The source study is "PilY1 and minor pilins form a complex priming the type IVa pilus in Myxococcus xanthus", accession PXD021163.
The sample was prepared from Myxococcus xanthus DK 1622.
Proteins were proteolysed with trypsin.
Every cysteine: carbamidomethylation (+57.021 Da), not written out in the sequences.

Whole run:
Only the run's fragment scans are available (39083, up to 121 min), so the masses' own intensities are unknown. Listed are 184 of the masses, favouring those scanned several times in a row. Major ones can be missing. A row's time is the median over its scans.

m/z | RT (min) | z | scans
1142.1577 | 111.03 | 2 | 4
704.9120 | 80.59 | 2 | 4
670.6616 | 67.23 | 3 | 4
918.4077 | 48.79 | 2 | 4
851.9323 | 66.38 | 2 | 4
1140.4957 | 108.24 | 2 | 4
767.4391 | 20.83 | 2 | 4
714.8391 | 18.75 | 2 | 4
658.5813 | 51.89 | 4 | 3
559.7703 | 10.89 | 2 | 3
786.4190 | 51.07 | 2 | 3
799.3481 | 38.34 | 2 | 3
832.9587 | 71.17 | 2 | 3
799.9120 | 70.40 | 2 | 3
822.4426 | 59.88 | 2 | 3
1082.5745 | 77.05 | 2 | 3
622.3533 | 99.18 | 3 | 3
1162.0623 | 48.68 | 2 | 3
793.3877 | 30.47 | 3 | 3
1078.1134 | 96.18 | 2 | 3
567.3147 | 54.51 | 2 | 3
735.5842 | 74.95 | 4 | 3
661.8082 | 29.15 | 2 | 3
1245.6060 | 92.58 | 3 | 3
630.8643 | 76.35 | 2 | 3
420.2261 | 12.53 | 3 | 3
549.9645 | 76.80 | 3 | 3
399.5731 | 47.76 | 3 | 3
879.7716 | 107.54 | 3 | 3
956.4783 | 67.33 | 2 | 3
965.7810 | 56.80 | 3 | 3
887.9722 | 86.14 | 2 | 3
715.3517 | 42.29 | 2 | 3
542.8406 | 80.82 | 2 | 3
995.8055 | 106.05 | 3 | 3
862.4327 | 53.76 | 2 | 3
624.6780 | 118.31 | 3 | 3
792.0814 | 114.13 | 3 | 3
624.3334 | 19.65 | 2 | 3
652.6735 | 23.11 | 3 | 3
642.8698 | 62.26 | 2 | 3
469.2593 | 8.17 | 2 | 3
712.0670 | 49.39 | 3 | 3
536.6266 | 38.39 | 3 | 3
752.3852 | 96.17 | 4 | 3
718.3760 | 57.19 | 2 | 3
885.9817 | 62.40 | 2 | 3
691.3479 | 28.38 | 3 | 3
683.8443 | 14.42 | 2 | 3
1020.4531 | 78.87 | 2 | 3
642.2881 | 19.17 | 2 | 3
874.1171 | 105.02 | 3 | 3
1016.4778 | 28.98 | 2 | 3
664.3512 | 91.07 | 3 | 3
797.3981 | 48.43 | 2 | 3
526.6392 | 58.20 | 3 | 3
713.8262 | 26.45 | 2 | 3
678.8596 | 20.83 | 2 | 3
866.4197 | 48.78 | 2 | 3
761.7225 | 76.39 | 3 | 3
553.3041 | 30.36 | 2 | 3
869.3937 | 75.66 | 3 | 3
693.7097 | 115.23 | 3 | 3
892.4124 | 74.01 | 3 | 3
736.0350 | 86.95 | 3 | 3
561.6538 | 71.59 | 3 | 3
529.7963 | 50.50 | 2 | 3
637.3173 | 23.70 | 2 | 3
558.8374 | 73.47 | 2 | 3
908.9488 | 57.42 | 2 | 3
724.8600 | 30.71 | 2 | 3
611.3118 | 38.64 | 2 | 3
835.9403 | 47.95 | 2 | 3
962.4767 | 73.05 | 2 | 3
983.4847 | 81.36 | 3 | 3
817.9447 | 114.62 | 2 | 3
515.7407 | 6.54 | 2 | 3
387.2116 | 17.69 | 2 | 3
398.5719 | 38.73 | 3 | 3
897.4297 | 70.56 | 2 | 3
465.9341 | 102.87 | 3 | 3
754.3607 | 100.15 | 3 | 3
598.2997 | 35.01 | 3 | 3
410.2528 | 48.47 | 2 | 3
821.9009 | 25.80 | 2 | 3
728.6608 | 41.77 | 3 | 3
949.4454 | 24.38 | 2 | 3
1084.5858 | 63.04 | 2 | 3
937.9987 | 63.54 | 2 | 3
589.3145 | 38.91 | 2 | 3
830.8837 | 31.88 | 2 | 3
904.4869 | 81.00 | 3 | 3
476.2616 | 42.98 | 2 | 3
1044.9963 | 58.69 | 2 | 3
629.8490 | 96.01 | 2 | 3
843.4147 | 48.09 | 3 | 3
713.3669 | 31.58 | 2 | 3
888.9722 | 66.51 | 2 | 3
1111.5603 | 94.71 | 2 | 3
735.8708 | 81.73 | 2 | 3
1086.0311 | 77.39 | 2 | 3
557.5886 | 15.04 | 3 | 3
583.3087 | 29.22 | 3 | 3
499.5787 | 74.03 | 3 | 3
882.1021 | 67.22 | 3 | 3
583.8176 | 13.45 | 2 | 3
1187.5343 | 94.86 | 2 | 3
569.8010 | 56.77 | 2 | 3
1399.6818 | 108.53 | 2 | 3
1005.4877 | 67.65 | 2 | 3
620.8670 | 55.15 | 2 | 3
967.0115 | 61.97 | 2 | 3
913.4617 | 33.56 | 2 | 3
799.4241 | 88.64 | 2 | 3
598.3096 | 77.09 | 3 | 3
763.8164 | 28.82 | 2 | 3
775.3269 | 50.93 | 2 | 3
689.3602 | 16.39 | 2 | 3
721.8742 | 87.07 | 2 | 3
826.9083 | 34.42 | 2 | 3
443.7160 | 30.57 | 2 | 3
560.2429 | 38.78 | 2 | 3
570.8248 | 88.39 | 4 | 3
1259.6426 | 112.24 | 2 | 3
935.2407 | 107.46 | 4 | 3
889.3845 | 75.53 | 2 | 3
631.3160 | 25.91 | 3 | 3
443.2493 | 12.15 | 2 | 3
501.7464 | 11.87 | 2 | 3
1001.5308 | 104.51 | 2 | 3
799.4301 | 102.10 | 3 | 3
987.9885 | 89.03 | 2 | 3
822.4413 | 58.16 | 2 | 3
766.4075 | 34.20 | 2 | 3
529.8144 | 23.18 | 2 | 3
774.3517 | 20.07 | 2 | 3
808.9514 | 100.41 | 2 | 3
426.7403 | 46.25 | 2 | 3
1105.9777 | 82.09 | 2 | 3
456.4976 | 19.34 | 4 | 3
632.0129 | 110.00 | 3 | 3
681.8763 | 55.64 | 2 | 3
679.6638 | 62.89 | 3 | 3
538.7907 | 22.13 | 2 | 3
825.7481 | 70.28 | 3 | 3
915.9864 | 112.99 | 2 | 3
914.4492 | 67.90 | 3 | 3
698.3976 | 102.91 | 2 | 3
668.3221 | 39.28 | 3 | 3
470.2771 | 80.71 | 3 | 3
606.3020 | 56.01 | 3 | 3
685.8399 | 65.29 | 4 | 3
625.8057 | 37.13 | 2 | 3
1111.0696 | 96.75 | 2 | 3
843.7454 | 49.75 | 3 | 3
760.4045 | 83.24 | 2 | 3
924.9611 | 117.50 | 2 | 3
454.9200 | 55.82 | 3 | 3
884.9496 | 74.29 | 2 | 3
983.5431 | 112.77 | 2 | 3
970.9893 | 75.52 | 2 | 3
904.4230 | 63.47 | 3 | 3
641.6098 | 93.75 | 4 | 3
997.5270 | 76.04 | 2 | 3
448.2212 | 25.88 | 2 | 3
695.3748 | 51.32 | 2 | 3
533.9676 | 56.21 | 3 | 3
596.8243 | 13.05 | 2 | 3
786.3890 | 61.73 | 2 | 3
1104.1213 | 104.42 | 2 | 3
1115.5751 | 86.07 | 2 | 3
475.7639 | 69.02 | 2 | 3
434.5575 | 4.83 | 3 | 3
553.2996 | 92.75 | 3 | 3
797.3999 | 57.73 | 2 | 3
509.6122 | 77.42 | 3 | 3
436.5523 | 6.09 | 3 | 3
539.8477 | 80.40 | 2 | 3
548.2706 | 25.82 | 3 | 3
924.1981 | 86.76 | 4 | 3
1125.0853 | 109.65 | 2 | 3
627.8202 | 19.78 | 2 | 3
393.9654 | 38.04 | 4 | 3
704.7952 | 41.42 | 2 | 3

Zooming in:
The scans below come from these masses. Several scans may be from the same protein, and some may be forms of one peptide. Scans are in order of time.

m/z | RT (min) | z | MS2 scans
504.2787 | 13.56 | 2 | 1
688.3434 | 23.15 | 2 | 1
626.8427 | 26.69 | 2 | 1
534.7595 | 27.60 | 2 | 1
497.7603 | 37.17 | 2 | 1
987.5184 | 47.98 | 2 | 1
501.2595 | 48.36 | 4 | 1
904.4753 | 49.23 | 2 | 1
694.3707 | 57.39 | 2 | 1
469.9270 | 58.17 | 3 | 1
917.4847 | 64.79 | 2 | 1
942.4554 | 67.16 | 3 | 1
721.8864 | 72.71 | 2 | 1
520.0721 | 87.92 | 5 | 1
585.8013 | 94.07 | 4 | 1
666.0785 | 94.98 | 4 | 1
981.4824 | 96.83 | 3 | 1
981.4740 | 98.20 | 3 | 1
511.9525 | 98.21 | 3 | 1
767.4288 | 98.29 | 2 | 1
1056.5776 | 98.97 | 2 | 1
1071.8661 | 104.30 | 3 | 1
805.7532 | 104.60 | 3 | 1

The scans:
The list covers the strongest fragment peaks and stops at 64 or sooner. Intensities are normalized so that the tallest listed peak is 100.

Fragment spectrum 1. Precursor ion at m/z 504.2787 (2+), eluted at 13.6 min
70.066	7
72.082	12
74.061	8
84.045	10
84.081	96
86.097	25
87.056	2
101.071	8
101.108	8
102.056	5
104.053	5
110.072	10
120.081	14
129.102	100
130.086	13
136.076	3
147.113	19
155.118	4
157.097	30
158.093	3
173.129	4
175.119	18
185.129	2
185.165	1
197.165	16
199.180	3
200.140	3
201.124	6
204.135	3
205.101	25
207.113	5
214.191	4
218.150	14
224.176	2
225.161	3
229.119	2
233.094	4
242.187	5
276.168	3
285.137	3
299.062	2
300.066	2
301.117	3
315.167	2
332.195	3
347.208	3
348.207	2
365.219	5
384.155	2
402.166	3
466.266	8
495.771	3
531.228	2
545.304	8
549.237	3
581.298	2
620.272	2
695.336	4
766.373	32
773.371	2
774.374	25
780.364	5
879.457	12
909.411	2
Matched peaks: {"74.061": "Imm-T", "84.081": "Imm-K-NH3", "86.097": "Imm-L/I", "87.056": "Imm-N", "101.108": "a1", "120.081": "Imm-F", "129.102": "y1-H2O", "130.086": "y1-NH3", "147.113": "y1", "200.140": "y2-H2O", "201.124": "y2-NH3", "214.191": "a2", "218.150": "y2", "224.176": "b2-H2O", "225.161": "b2-NH3", "242.187": "b2", "301.117": "int AND", "347.208": "y3-H2O", "365.219": "y3", "466.266": "y4", "495.771": "precursor-NH3^2", "581.298": "y5", "695.336": "y6", "766.373": "y7", "879.457": "y8"}
Possible sequences:
1. KIANDTFAK	near certain
From: Amidohydrolase family protein (MXAN_0094, Q1DG46)

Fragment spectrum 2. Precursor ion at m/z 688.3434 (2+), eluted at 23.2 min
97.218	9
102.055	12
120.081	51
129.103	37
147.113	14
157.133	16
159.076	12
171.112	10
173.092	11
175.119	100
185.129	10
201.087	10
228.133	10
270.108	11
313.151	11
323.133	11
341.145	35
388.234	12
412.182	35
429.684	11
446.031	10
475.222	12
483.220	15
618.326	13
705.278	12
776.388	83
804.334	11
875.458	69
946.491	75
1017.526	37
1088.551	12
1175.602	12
Matched peaks: {"102.055": "a1", "159.076": "int AS", "171.112": "int AV", "173.092": "a2", "175.119": "y1", "201.087": "b2", "270.108": "b3-H2O", "341.145": "b4-H2O", "388.234": "y4", "412.182": "b5-H2O", "483.220": "b6-H2O", "618.326": "y6", "776.388": "y8", "875.458": "y9", "946.491": "y10", "1017.526": "y11", "1088.551": "y12", "1175.602": "y13"}
Possible sequences:
1. EASAAAVSATEGGVR	near certain
From: Chemoreceptor McP2 (mcP2, Q1D222)

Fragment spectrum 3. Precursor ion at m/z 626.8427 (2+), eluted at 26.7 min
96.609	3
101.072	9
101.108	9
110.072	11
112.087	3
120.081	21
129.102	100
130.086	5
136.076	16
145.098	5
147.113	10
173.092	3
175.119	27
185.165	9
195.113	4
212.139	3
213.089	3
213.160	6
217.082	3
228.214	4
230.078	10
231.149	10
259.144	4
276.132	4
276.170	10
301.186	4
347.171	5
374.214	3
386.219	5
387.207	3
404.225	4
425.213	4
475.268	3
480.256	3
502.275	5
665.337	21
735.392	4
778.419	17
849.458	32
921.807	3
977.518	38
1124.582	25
Matched peaks: {"101.072": "Imm-Q", "101.108": "a1", "112.087": "Imm-R-NH3", "120.081": "Imm-F", "136.076": "Imm-Y", "175.119": "y1", "259.144": "b2-NH3", "276.132": "int FQ", "276.170": "b2", "347.171": "int FQA", "374.214": "y3", "386.219": "b3-H2O", "387.207": "b3-NH3", "404.225": "b3", "475.268": "b4", "502.275": "y4", "665.337": "y5", "778.419": "y6", "849.458": "y7", "977.518": "y8", "1124.582": "y9"}
Possible sequences:
1. KFQALYQQAR	near certain
From: Transporter (MXAN_3744, Q1D5Z7)

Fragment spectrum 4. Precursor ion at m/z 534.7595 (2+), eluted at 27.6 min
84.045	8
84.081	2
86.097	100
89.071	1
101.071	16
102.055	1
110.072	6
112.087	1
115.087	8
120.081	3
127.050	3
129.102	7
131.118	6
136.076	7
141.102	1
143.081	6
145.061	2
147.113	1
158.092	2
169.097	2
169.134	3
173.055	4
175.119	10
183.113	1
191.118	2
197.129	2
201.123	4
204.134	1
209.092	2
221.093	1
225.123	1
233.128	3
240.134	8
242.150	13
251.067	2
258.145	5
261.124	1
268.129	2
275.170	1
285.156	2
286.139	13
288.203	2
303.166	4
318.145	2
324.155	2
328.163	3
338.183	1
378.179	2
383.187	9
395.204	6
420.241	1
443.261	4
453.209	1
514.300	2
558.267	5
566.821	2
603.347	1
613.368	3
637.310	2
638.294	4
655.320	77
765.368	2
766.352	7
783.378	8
Matched peaks: {"84.045": "Imm-Q-NH3", "86.097": "Imm-L/I", "101.071": "Imm-Q", "112.087": "Imm-R-NH3", "136.076": "Imm-Y", "145.061": "a2", "158.092": "y1-NH3", "173.055": "b2", "175.119": "y1", "221.093": "int YG", "233.128": "int PY-CO", "242.150": "int IQ", "258.145": "a3", "261.124": "int PY", "268.129": "b3-H2O", "286.139": "b3", "318.145": "int PYG", "328.163": "y5^2", "338.183": "y2", "378.179": "y3-NH3", "395.204": "y3", "558.267": "y4", "638.294": "y5-NH3", "655.320": "y5", "766.352": "y6-NH3", "783.378": "y6"}
Possible sequences:
1. GDIQPYGYR	near certain
From: Amidohydrolase family protein (MXAN_0094, Q1DG46)

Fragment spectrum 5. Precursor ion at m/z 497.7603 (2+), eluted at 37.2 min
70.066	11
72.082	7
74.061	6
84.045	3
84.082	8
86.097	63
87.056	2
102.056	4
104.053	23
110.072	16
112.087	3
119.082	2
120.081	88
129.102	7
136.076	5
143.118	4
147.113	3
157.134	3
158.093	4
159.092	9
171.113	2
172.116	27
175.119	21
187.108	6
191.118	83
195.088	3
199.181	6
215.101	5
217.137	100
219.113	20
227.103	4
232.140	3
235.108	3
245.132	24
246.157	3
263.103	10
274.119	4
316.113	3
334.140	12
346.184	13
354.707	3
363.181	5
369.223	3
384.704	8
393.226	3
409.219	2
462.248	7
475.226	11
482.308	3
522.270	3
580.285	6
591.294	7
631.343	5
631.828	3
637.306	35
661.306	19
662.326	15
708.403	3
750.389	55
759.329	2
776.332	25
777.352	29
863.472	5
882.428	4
Matched peaks: {"86.097": "Imm-L/I", "87.056": "Imm-N", "104.053": "Imm-M", "112.087": "Imm-R-NH3", "136.076": "Imm-Y", "158.093": "y1-NH3", "175.119": "y1", "217.137": "a2", "245.132": "b2", "246.157": "y2", "409.219": "y3", "580.285": "y5", "637.306": "y6", "750.389": "y7", "863.472": "y8"}
Possible sequences:
1. MILGGNYAR	near certain
From: Amidohydrolase family protein (MXAN_0094, Q1DG46)
Likely co-fragmented peptide: AFDAEVMGR, charge 2, m/z 498.23; its peaks: b2 219.113, y2 232.140, b3 334.140, y3 363.181, y4 462.248, y5 591.294, y6 662.326, y7 777.352

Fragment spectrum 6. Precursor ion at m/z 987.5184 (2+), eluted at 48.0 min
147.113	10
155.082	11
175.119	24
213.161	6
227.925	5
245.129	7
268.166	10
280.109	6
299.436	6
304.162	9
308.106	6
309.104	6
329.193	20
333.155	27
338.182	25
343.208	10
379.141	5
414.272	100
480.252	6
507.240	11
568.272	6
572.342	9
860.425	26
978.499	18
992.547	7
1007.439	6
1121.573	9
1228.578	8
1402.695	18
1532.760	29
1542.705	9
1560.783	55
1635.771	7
Matched peaks: {"147.113": "y1", "155.082": "b2-H2O", "268.166": "int PGI", "329.193": "b3", "414.272": "y4", "572.342": "y6", "860.425": "b8", "1402.695": "b14", "1560.783": "b16"}
Possible sequences:
1. ATRPYGVDVASGVESAPGIK	very likely
From: N-(5'-phosphoribosyl)anthranilate isomerase (trpF, Q1CZH4)

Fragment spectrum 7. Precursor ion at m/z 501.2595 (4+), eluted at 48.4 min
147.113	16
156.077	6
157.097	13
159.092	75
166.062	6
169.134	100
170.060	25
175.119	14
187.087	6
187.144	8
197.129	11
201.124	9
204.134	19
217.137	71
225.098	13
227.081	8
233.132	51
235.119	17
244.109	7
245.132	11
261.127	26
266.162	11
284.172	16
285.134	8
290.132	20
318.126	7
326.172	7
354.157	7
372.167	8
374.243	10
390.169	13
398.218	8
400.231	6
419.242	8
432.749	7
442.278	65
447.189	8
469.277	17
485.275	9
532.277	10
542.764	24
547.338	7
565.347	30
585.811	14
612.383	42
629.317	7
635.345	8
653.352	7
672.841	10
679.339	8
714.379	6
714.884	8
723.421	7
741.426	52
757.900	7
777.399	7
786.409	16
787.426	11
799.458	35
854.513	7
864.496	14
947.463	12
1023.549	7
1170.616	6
Matched peaks: {"147.113": "y1", "159.092": "Imm-W", "217.137": "a2", "245.132": "b2", "266.162": "y2-H2O", "284.172": "y2", "354.157": "int FSH-H2O", "372.167": "int FSH", "400.231": "y7^2", "419.242": "int HPAL", "565.347": "y5", "585.811": "y10^2", "635.345": "y11^2", "653.352": "int PHPALH", "714.379": "y13^2", "714.884": "y13^2 M+1", "757.900": "y14^2", "777.399": "y15-H2O^2", "786.409": "y15^2", "799.458": "y7", "1023.549": "y9", "1170.616": "y10"}
Possible sequences:
1. IMWGSGTVFSHPHPALHK	near certain
From: Amidohydrolase family protein (MXAN_0094, Q1DG46)

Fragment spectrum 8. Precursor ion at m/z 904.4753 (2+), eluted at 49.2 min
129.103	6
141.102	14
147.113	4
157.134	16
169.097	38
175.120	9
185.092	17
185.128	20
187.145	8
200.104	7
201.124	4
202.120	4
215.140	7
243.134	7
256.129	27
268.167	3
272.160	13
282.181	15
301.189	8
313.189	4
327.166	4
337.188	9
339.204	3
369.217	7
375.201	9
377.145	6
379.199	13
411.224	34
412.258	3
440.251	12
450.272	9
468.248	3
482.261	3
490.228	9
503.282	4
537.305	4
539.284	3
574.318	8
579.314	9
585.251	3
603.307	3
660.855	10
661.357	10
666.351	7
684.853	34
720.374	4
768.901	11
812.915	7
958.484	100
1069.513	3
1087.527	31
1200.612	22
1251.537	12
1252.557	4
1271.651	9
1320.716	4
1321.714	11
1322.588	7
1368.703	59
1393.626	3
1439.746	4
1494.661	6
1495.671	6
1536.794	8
Matched peaks: {"129.103": "y1-H2O", "141.102": "int PA-CO", "147.113": "y1", "157.134": "a2", "169.097": "int PA", "185.092": "int SP", "185.128": "b2", "201.124": "int IS", "215.140": "int LE-CO", "243.134": "int LE", "256.129": "int SPA", "272.160": "b3", "282.181": "int PAL", "337.188": "int PAPA", "369.217": "b4", "411.224": "int PALE", "412.258": "a5", "440.251": "b5", "450.272": "int PAPAL", "503.282": "y4", "537.305": "b6", "574.318": "y5", "579.314": "int PAPALE", "585.251": "int PSAEAE", "684.853": "y13^2", "720.374": "y14^2", "768.901": "y15^2", "958.484": "y9", "1069.513": "y10-H2O", "1087.527": "y10", "1200.612": "y11", "1271.651": "y12", "1368.703": "y13", "1439.746": "y14", "1536.794": "y15"}
Possible sequences:
1. AISPAPALEPSAEAEQVK	near certain
From: Transporter (MXAN_3744, Q1D5Z7)

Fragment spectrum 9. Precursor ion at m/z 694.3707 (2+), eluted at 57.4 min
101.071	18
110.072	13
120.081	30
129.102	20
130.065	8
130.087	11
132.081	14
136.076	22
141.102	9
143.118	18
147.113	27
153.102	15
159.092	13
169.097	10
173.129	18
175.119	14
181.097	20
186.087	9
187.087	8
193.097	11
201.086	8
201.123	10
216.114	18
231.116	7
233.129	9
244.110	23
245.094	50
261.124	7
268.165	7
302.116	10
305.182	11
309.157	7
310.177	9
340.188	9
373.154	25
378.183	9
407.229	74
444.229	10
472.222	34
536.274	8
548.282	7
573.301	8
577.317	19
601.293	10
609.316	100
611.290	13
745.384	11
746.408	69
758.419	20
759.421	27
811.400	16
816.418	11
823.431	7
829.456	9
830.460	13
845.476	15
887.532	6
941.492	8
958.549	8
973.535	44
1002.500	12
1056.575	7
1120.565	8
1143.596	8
Matched peaks: {"129.102": "y1-H2O", "130.087": "y1-NH3", "136.076": "Imm-Y", "143.118": "a2", "147.113": "y1", "153.102": "b2-H2O", "233.129": "int PY-CO", "245.094": "int PM[Oxidation]", "261.124": "int PY", "268.165": "b3", "302.116": "int PM[Oxidation]G", "310.177": "y2", "340.188": "int PLE", "373.154": "int PM[Oxidation]GA", "407.229": "y3", "444.229": "a5", "472.222": "b5", "536.274": "y4", "577.317": "y11-CH4SO^2", "609.316": "y11^2", "746.408": "y6", "845.476": "y7", "973.535": "y9", "1056.575": "y10-CH4SO", "1120.565": "y10"}
Possible sequences:
1. GLPM[Oxidation]GAVPLEPYK	near certain
From: Amidohydrolase family protein (MXAN_0094, Q1DG46)
Likely co-fragmented peptide: GWGQQAPLGWSAK, charge 2, m/z 693.35; its peaks: b2 244.110, y3 305.182, y5 548.282, y7 758.419, y8 829.456

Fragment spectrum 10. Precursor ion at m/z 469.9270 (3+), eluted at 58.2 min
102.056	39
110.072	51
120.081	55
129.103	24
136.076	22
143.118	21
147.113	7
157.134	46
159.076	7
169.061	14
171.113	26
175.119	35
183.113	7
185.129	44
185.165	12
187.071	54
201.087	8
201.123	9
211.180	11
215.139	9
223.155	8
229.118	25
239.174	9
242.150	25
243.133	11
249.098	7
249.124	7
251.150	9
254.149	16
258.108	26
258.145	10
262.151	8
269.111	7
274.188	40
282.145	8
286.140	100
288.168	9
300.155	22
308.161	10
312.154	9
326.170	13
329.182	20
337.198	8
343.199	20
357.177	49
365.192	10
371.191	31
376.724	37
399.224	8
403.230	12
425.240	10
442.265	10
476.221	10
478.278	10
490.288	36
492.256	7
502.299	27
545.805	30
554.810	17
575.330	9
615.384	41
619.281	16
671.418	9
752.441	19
Matched peaks: {"102.056": "a1", "110.072": "Imm-H", "159.076": "a2", "169.061": "b2-H2O", "175.119": "y1", "187.071": "b2", "274.188": "y2", "282.145": "b3-H2O", "300.155": "b3", "357.177": "int GLEG", "365.192": "int GGLH", "376.724": "y6^2", "403.230": "y3", "490.288": "y9^2", "502.299": "y4", "545.805": "y10-H2O^2", "554.810": "y10^2", "615.384": "y5", "752.441": "y6"}
Possible sequences:
1. EGLEGGLHLVEVR	near certain
From: 2-succinyl-5-enolpyruvyl-6-hydroxy-3-cyclohexene-1-carboxylate synthase (menD, Q1D6K1)

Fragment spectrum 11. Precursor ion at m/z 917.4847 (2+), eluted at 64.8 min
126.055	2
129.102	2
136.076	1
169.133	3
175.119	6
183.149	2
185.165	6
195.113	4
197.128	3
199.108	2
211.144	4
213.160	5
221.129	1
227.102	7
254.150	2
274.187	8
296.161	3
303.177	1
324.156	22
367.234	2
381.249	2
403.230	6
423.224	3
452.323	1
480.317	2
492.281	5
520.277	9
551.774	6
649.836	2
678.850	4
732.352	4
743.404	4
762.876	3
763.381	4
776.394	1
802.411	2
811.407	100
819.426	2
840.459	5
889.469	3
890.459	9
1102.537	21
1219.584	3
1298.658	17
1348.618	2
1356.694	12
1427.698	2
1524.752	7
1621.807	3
Matched peaks: {"169.133": "int VP-CO", "175.119": "y1", "185.165": "a2", "195.113": "int PP", "197.128": "int VP", "199.108": "int PE-CO", "213.160": "b2", "227.102": "int PE", "274.187": "y2", "324.156": "int PPE", "403.230": "y3", "423.224": "int VPPE", "520.277": "int PPEPV", "551.774": "y10^2", "649.836": "y12^2", "762.876": "y14^2", "763.381": "y14^2 M+1", "811.407": "y15^2", "819.426": "y7", "890.459": "y8", "1102.537": "y10", "1298.658": "y12", "1427.698": "y13", "1524.752": "y14", "1621.807": "y15"}
Possible sequences:
1. IVPPEPVPDASTLDEVR	near certain
From: 2-succinyl-5-enolpyruvyl-6-hydroxy-3-cyclohexene-1-carboxylate synthase (menD, Q1D6K1)

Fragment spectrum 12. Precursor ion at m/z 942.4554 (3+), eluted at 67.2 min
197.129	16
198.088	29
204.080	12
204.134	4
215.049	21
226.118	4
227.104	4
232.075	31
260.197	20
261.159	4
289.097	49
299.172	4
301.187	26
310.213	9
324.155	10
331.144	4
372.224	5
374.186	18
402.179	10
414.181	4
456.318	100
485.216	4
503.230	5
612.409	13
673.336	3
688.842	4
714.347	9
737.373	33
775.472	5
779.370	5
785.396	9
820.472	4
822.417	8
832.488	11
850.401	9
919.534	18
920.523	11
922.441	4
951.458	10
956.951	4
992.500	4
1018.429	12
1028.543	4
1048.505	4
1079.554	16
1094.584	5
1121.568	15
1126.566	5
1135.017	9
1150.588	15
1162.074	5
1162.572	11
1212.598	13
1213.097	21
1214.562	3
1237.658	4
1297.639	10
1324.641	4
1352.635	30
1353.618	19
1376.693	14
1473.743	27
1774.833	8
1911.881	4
Matched peaks: {"197.129": "int VP", "204.080": "a2", "227.104": "int EP", "232.075": "b2", "260.197": "y2", "289.097": "b3", "299.172": "int AVQ", "310.213": "int PVI", "324.155": "int EPP", "331.144": "int CGL", "374.186": "a4", "402.179": "b4", "456.318": "y4", "485.216": "b5-H2O", "503.230": "b5", "612.409": "y6", "673.336": "b7", "688.842": "y13^2", "737.373": "y14^2", "775.472": "y7", "832.488": "y8", "850.401": "y16-H2O^2", "919.534": "y9", "1079.554": "y10", "1126.566": "y21^2", "1150.588": "y11", "1162.074": "y22^2", "1162.572": "y22^2 M+1", "1212.598": "y23^2", "1213.097": "y23^2 M+1", "1297.639": "y25^2", "1324.641": "a13", "1352.635": "b13", "1376.693": "y13", "1473.743": "y14", "1774.833": "y17", "1911.881": "y18"}
Possible sequences:
1. ACGLTAVQLHGDEPPEACSGYGVPVIK	near certain
From: N-(5'-phosphoribosyl)anthranilate isomerase (trpF, Q1CZH4)

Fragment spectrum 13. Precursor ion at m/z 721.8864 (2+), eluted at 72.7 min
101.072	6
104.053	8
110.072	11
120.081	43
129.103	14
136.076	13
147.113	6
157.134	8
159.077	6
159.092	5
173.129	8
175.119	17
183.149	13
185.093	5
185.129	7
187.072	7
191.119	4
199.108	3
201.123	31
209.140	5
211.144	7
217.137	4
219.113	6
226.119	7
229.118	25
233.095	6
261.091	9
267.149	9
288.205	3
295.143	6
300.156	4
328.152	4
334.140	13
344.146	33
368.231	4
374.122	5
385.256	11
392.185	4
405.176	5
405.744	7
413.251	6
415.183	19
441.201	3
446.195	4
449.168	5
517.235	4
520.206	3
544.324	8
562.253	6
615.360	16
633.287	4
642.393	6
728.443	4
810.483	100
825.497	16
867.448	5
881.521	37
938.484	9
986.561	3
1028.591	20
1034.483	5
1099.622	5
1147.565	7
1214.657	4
Matched peaks: {"120.081": "Imm-F", "159.077": "int GT", "175.119": "y1", "183.149": "int PL-CO", "187.072": "int DA", "191.119": "int AF-CO", "201.123": "a2", "211.144": "int PL", "219.113": "int AF", "226.119": "int PAG", "229.118": "b2", "288.205": "y2", "300.156": "int LDA", "334.140": "int DAF", "344.146": "b3", "368.231": "y3-NH3", "385.256": "y3", "405.176": "int DAFA", "405.744": "y8^2", "415.183": "b4", "562.253": "b5", "633.287": "b6", "642.393": "y6", "810.483": "y8", "881.521": "y9", "1028.591": "y10", "1099.622": "y11", "1214.657": "y12"}
Possible sequences:
1. DLDAFAPAGTVPLR	near certain
From: 2-succinyl-5-enolpyruvyl-6-hydroxy-3-cyclohexene-1-carboxylate synthase (menD, Q1D6K1)

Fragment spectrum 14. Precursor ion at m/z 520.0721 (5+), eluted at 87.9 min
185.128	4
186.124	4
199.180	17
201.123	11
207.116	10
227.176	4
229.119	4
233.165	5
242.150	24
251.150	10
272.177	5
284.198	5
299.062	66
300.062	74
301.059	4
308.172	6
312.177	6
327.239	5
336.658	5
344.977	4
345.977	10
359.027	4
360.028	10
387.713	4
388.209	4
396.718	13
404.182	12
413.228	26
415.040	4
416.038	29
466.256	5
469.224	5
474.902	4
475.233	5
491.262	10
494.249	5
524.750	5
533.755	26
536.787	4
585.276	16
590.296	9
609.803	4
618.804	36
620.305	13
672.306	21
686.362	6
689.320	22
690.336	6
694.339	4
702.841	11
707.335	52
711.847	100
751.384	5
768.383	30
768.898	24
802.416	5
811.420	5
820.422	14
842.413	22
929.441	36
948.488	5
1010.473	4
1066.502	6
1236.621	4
Matched peaks: {"185.128": "int LA", "186.124": "int GK", "199.180": "int LI-CO", "201.123": "int SL", "207.116": "y3^2", "227.176": "int LI", "242.150": "int LAG", "251.150": "int LH", "284.198": "int GLI", "308.172": "int GLH", "312.177": "y2", "336.658": "y6^2", "413.228": "y3", "474.902": "y13^3", "475.233": "y13^3 M+1", "491.262": "b5", "494.249": "int WGLH", "524.750": "y10-H2O^2", "533.755": "y10^2", "585.276": "y5", "590.296": "y11^2", "609.803": "y12-H2O^2", "618.804": "y12^2", "620.305": "b6", "672.306": "y6", "689.320": "b7-H2O", "702.841": "y13-H2O^2", "707.335": "b7", "711.847": "y13^2", "768.383": "y14^2", "802.416": "b8-H2O", "820.422": "b8", "842.413": "y8", "929.441": "y9", "948.488": "b10", "1066.502": "y10", "1236.621": "y12"}
Possible sequences:
1. AGKYAESLAGLIWGLHSGLSGDTHR	near certain
From: Amidohydrolase family protein (MXAN_0094, Q1DG46)

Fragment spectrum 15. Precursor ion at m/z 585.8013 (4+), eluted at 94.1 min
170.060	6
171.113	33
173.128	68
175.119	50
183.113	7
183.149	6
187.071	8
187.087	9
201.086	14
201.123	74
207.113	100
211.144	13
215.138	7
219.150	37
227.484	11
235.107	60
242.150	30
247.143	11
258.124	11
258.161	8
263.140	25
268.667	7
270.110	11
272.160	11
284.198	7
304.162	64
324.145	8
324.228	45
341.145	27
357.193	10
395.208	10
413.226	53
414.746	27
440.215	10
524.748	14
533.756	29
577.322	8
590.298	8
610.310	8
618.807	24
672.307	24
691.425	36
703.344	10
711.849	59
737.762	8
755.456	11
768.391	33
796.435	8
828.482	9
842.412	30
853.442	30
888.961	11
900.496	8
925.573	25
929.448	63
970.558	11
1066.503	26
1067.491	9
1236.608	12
Compared with scan 14, this peptide measures about 256.15 Da lighter. The peaks in common include scan 14's y9, y10, y10^2, y11^2, y12, y12^2, y13^2 and y14^2. Shifted by that mass: that scan's b5 to 235.107 (b2 here).
Matched peaks: {"171.113": "int GL", "173.128": "int SL-CO", "175.119": "y1", "183.113": "int SL-H2O", "201.086": "int AE", "201.123": "int SL", "235.107": "b2", "242.150": "int LAG", "272.160": "int SLA", "284.198": "int GLI", "357.193": "int IWG", "413.226": "y3", "524.748": "y10-H2O^2", "533.756": "y10^2", "590.298": "y11^2", "618.807": "y12^2", "672.307": "y6", "711.849": "y13^2", "768.391": "y14^2", "842.412": "y8", "853.442": "y16^2", "888.961": "y17^2", "929.448": "y9", "1066.503": "y10", "1236.608": "y12"}
Possible sequences:
1. YAESLAGLIWGLHSGLSGDTHR	near certain
From: Amidohydrolase family protein (MXAN_0094, Q1DG46)

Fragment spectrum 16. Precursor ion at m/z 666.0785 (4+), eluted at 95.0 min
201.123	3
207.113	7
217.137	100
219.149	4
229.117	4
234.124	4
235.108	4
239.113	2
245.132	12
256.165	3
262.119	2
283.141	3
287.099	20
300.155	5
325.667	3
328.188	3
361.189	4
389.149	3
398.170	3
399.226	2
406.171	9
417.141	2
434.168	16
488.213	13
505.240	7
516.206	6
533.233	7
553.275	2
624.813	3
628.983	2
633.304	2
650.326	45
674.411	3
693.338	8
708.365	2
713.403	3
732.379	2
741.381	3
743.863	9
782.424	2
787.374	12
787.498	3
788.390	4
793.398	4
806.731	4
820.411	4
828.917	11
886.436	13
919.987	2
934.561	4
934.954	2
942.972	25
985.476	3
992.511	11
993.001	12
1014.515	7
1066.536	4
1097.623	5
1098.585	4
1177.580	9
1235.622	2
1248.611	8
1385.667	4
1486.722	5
Matched peaks: {"201.123": "int VT", "207.113": "int AY-CO", "217.137": "a2", "229.117": "int ID", "234.124": "int NF-CO", "235.108": "int AY", "239.113": "int TH", "245.132": "b2", "262.119": "int NF", "287.099": "int DGN", "300.155": "int IDA", "325.667": "y5^2", "328.188": "int VID", "361.189": "int NFV", "399.226": "int VIDA", "434.168": "int DGNF", "553.275": "y4", "624.813": "y10^2", "628.983": "y16^3", "633.304": "y5-NH3", "650.326": "y5", "693.338": "y11^2", "743.863": "y12^2", "793.398": "y13^2", "820.411": "y14-NH3^2", "828.917": "y14^2", "886.436": "y15^2", "942.972": "y16^2", "992.511": "y17^2", "1014.515": "y8", "1177.580": "y9", "1248.611": "y10", "1385.667": "y11", "1486.722": "y12"}
Possible sequences:
1. MIDGNFVIDAVTHAYNLHPTNYR	near certain
From: Amidohydrolase family protein (MXAN_0094, Q1DG46)

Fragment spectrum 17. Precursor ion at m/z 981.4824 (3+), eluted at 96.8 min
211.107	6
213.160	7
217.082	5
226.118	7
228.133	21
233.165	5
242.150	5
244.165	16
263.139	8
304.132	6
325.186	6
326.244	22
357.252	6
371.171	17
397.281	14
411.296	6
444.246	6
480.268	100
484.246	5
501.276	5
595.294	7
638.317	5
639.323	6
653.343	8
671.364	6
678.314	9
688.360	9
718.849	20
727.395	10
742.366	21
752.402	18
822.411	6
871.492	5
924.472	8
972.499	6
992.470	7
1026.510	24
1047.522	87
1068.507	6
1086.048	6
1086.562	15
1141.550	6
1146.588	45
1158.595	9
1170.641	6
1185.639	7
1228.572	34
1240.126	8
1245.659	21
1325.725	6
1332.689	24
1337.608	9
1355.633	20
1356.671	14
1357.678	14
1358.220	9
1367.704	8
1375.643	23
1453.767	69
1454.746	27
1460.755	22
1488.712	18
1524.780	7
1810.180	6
Matched peaks: {"228.133": "int GGL", "325.186": "b3", "480.268": "y4", "595.294": "y5", "639.323": "b5", "653.343": "int PQQWL", "742.366": "y6", "752.402": "b6", "924.472": "b8", "1026.510": "y10", "1068.507": "b10", "1141.550": "y11", "1228.572": "y12", "1337.608": "b13-H2O", "1355.633": "b13", "1375.643": "y13", "1488.712": "y14"}
Possible sequences:
1. VPQQWLDGSGADTVLFSDGGGLFDPAHR	very likely
From: 2-succinyl-5-enolpyruvyl-6-hydroxy-3-cyclohexene-1-carboxylate synthase (menD, Q1D6K1)
Likely co-fragmented peptide: WTTLQSVVPQFLENSGR, charge 2, m/z 981.51; its peaks: y7 822.411, y9 1047.522, y10 1146.588, y11 1245.659, y12 1332.689, y13 1460.755

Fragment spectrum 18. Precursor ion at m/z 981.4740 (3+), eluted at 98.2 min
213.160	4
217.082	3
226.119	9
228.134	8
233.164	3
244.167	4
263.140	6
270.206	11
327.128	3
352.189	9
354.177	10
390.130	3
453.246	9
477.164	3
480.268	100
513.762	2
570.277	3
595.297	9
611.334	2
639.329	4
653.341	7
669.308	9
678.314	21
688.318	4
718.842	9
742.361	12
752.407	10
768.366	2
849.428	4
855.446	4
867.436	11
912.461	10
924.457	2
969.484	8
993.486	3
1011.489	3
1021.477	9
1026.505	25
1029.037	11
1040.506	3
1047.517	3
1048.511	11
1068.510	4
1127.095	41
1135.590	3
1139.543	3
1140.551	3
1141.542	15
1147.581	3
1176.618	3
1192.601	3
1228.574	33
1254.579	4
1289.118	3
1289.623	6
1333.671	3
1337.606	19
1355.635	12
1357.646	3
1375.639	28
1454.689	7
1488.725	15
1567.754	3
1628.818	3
Same precursor as scan 17. Recurring here: that scan's y4, y5, y6, y10, y11, y12, y13 and y14.
Matched peaks: {"213.160": "int VL", "217.082": "int DT", "226.119": "int PQ", "228.134": "int GGL", "354.177": "int PQQ", "453.246": "b4", "480.268": "y4", "513.762": "y10^2", "595.297": "y5", "611.334": "a5", "639.329": "b5", "653.341": "int PQQWL", "688.318": "y13^2", "742.361": "y6", "752.407": "b6", "768.366": "int PQQWLD", "849.428": "b7-H2O", "855.446": "y7", "867.436": "b7", "912.461": "y8", "924.457": "b8", "969.484": "y9", "993.486": "b9-H2O", "1011.489": "b9", "1026.505": "y10", "1068.510": "b10", "1139.543": "b11", "1140.551": "b11 M+1", "1141.542": "y11", "1228.574": "y12", "1254.579": "b12", "1337.606": "b13-H2O", "1355.635": "b13", "1357.646": "y13-H2O", "1375.639": "y13", "1454.689": "b14", "1488.725": "y14", "1567.754": "b15"}
Possible sequences:
1. VPQQWLDGSGADTVLFSDGGGLFDPAHR	very likely
2. PVQQWLDGSGADTVLFSDGGGLFDPAHR	long shot
From: 2-succinyl-5-enolpyruvyl-6-hydroxy-3-cyclohexene-1-carboxylate synthase (menD, Q1D6K1)

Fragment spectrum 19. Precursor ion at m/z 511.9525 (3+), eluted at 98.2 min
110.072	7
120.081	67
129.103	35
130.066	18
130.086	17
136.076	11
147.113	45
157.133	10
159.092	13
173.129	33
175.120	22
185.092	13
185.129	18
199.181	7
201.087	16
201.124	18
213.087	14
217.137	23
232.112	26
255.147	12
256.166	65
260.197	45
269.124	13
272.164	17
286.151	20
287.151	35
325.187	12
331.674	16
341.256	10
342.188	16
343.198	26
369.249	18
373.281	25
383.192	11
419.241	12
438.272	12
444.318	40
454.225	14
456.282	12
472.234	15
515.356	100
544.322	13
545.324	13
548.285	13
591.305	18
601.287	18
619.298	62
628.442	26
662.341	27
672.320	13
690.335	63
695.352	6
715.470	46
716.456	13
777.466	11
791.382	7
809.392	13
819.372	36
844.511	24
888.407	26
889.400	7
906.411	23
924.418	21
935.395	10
Matched peaks: {"120.081": "Imm-F", "129.103": "y1-H2O", "130.086": "y1-NH3", "147.113": "y1", "157.133": "int LA-CO", "159.092": "Imm-W", "173.129": "int SL-CO", "185.129": "int LA", "201.087": "int AE", "201.124": "int SL", "256.166": "int LAA", "260.197": "y2", "269.124": "b2-NH3", "286.151": "b2", "343.198": "int SLAA", "369.249": "int LAAL", "373.281": "y3", "444.318": "y4", "472.234": "b3", "515.356": "y5", "591.305": "a4", "601.287": "b4-H2O", "619.298": "b4", "628.442": "y6", "662.341": "a5", "672.320": "b5-H2O", "690.335": "b5", "715.470": "y7", "791.382": "a6", "819.372": "b6", "844.511": "y8", "888.407": "b7-H2O", "906.411": "b7"}
Possible sequences:
1. ERWFAESLAALLK	near certain
From: Amidohydrolase family protein (MXAN_0094, Q1DG46)

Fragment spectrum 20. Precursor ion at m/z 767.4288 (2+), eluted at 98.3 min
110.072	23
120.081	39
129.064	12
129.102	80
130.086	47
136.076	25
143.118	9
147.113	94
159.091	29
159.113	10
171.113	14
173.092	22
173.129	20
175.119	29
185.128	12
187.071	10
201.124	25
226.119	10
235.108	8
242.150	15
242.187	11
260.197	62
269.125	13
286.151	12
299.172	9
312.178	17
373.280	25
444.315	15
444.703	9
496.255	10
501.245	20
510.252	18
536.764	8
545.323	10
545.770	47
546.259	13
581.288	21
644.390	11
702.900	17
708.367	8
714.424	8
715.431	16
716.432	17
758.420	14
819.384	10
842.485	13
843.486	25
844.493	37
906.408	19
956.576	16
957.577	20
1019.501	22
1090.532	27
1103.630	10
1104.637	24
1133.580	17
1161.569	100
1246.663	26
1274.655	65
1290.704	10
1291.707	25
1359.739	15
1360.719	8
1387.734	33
The same neutral mass as scan 19, at another charge and at about the same time. The peaks in common include scan 19's b2, b6, b7, y1, y2, y3 and y4.
Matched peaks: {"120.081": "Imm-F", "129.102": "y1-H2O", "130.086": "y1-NH3", "147.113": "y1", "159.091": "Imm-W", "173.129": "int SL-CO", "185.128": "int LA", "201.124": "int SL", "242.187": "y2-H2O", "260.197": "y2", "269.125": "b2-NH3", "286.151": "b2", "373.280": "y3", "444.315": "y4", "444.703": "b7-H2O^2", "501.245": "b8-H2O^2", "510.252": "b8^2", "536.764": "b9-H2O^2", "545.770": "b9^2", "581.288": "b10^2", "702.900": "y12^2", "758.420": "precursor-H2O^2", "819.384": "b6", "906.408": "b7", "1019.501": "b8", "1090.532": "b9", "1133.580": "a10", "1161.569": "b10", "1246.663": "a11", "1274.655": "b11", "1359.739": "a12", "1387.734": "b12"}
Possible sequences:
1. ERWFAESLAALLK	near certain
From: Amidohydrolase family protein (MXAN_0094, Q1DG46)

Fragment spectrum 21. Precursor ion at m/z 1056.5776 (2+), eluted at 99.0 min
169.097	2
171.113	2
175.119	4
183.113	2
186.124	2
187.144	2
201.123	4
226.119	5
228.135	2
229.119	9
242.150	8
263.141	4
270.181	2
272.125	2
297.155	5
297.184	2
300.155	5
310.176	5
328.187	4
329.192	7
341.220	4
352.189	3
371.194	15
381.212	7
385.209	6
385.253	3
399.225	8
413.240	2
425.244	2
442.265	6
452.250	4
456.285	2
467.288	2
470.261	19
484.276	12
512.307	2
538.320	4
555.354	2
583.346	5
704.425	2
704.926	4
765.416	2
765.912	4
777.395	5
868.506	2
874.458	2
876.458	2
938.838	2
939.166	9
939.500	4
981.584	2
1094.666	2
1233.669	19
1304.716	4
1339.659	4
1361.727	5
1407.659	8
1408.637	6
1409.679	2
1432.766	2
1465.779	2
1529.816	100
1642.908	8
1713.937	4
Matched peaks: {"169.097": "int PA", "171.113": "int VA", "175.119": "y1", "201.123": "a2", "226.119": "int PAG", "229.119": "b2", "242.150": "int VAA", "270.181": "int VVA", "297.155": "int PAGA", "310.176": "b3-H2O", "328.187": "b3", "341.220": "int VVAA", "381.212": "b4-H2O", "385.253": "y3", "399.225": "b4", "442.265": "a5", "452.250": "b5-H2O", "470.261": "b5", "555.354": "a6", "583.346": "b6", "765.416": "y15^2", "777.395": "y7", "876.458": "y8", "1233.669": "y11", "1304.716": "y12", "1361.727": "y13", "1432.766": "y14", "1529.816": "y15", "1642.908": "y16", "1713.937": "y17"}
Possible sequences:
1. EVVAALPAGAPLFVSSSMPIR	near certain
From: 2-succinyl-5-enolpyruvyl-6-hydroxy-3-cyclohexene-1-carboxylate synthase (menD, Q1D6K1)

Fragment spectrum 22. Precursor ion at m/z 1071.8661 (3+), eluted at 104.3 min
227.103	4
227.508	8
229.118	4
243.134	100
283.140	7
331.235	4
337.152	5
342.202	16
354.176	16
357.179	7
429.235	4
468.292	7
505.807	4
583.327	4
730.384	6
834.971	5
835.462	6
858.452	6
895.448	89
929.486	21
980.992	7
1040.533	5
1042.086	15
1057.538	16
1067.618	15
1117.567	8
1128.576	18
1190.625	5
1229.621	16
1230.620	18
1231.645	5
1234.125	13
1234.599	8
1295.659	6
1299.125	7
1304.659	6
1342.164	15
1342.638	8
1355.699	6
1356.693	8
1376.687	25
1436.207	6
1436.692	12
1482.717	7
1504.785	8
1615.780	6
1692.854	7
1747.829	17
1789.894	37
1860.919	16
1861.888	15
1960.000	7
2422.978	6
Matched peaks: nothing assigned
Possible sequences: no peptide assigned
Seems to contain ions of: LEVSTSESFSSVVLDQQFTAQAQFDHALK, charge 3, m/z 1071.53; its peaks: b2 243.134, y3 331.235, b3 342.202, b4 429.235, y4 468.292, y6 730.384, y7 858.452, y8 929.486, y9 1057.538, y10 1128.576, y11 1229.621, y12 1376.687, y15 1747.829, y16 1860.919, y17 1960.000

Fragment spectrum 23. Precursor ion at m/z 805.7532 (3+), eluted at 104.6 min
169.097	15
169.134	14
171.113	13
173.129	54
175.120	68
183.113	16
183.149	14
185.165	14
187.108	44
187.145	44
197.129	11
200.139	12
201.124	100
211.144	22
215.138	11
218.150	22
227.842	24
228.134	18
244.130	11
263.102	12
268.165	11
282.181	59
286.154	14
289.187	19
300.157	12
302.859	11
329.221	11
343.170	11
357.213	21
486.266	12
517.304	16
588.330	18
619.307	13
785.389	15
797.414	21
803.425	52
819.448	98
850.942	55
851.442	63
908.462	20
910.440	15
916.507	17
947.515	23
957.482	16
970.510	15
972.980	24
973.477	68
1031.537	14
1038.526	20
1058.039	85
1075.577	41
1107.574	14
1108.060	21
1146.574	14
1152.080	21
Matched peaks: nothing assigned
Possible sequences: no confident match

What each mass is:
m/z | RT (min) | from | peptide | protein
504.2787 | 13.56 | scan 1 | KIANDTFAK | Amidohydrolase family protein (Q1DG46)
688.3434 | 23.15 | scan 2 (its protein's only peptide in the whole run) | EASAAAVSATEGGVR | mcP2 (rests on one peptide)
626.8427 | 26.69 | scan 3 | KFQALYQQAR | Transporter (Q1D5Z7)
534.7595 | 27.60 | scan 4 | GDIQPYGYR | Amidohydrolase family protein (Q1DG46)
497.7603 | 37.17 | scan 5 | MILGGNYAR | Amidohydrolase family protein (Q1DG46)
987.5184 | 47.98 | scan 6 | ATRPYGVDVASGVESAPGIK | trpF
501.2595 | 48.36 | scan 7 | IMWGSGTVFSHPHPALHK | Amidohydrolase family protein (Q1DG46)
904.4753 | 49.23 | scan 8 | AISPAPALEPSAEAEQVK | Transporter (Q1D5Z7)
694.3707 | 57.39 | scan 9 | GLPM[Oxidation]GAVPLEPYK | Amidohydrolase family protein (Q1DG46)
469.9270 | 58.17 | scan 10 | EGLEGGLHLVEVR | menD
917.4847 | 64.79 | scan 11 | IVPPEPVPDASTLDEVR | menD
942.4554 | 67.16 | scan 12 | ACGLTAVQLHGDEPPEACSGYGVPVIK | trpF
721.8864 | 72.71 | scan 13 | DLDAFAPAGTVPLR | menD
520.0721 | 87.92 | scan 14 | AGKYAESLAGLIWGLHSGLSGDTHR | Amidohydrolase family protein (Q1DG46)
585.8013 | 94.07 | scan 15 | YAESLAGLIWGLHSGLSGDTHR | Amidohydrolase family protein (Q1DG46)
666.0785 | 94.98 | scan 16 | MIDGNFVIDAVTHAYNLHPTNYR | Amidohydrolase family protein (Q1DG46)
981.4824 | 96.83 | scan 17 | VPQQWLDGSGADTVLFSDGGGLFDPAHR | menD
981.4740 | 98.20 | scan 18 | VPQQWLDGSGADTVLFSDGGGLFDPAHR | menD
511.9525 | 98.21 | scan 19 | ERWFAESLAALLK | Amidohydrolase family protein (Q1DG46)
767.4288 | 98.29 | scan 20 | ERWFAESLAALLK | Amidohydrolase family protein (Q1DG46)
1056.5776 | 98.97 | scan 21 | EVVAALPAGAPLFVSSSMPIR | menD
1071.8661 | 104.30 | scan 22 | not assigned | -
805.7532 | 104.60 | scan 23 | not assigned | -

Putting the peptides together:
- Scans 1, 4, 5, 7, 9, 14, 15, 16, 19 and 20: 9 peptides of Amidohydrolase family protein (MXAN_0094, Q1DG46). These scans cover residues 1-48, 184-196, 250-262, 269-286, 312-320, 332-340 and 345-353 of its 358 residues.
- Scans 3 and 8: 2 peptides of Transporter (MXAN_3744, Q1D5Z7). These scans cover residues 117-134 and 178-187 of its 584 residues.
- Scans 6 and 12: 2 peptides of N-(5'-phosphoribosyl)anthranilate isomerase (trpF, Q1CZH4). These scans cover residues 75-101 and 174-193 of its 212 residues.
- Scans 10, 11, 13, 17, 18 and 21: 5 peptides of 2-succinyl-5-enolpyruvyl-6-hydroxy-3-cyclohexene-1-carboxylate synthase (menD, Q1D6K1). These scans cover residues 207-223, 309-336, 397-431 and 550-562 of its 589 residues.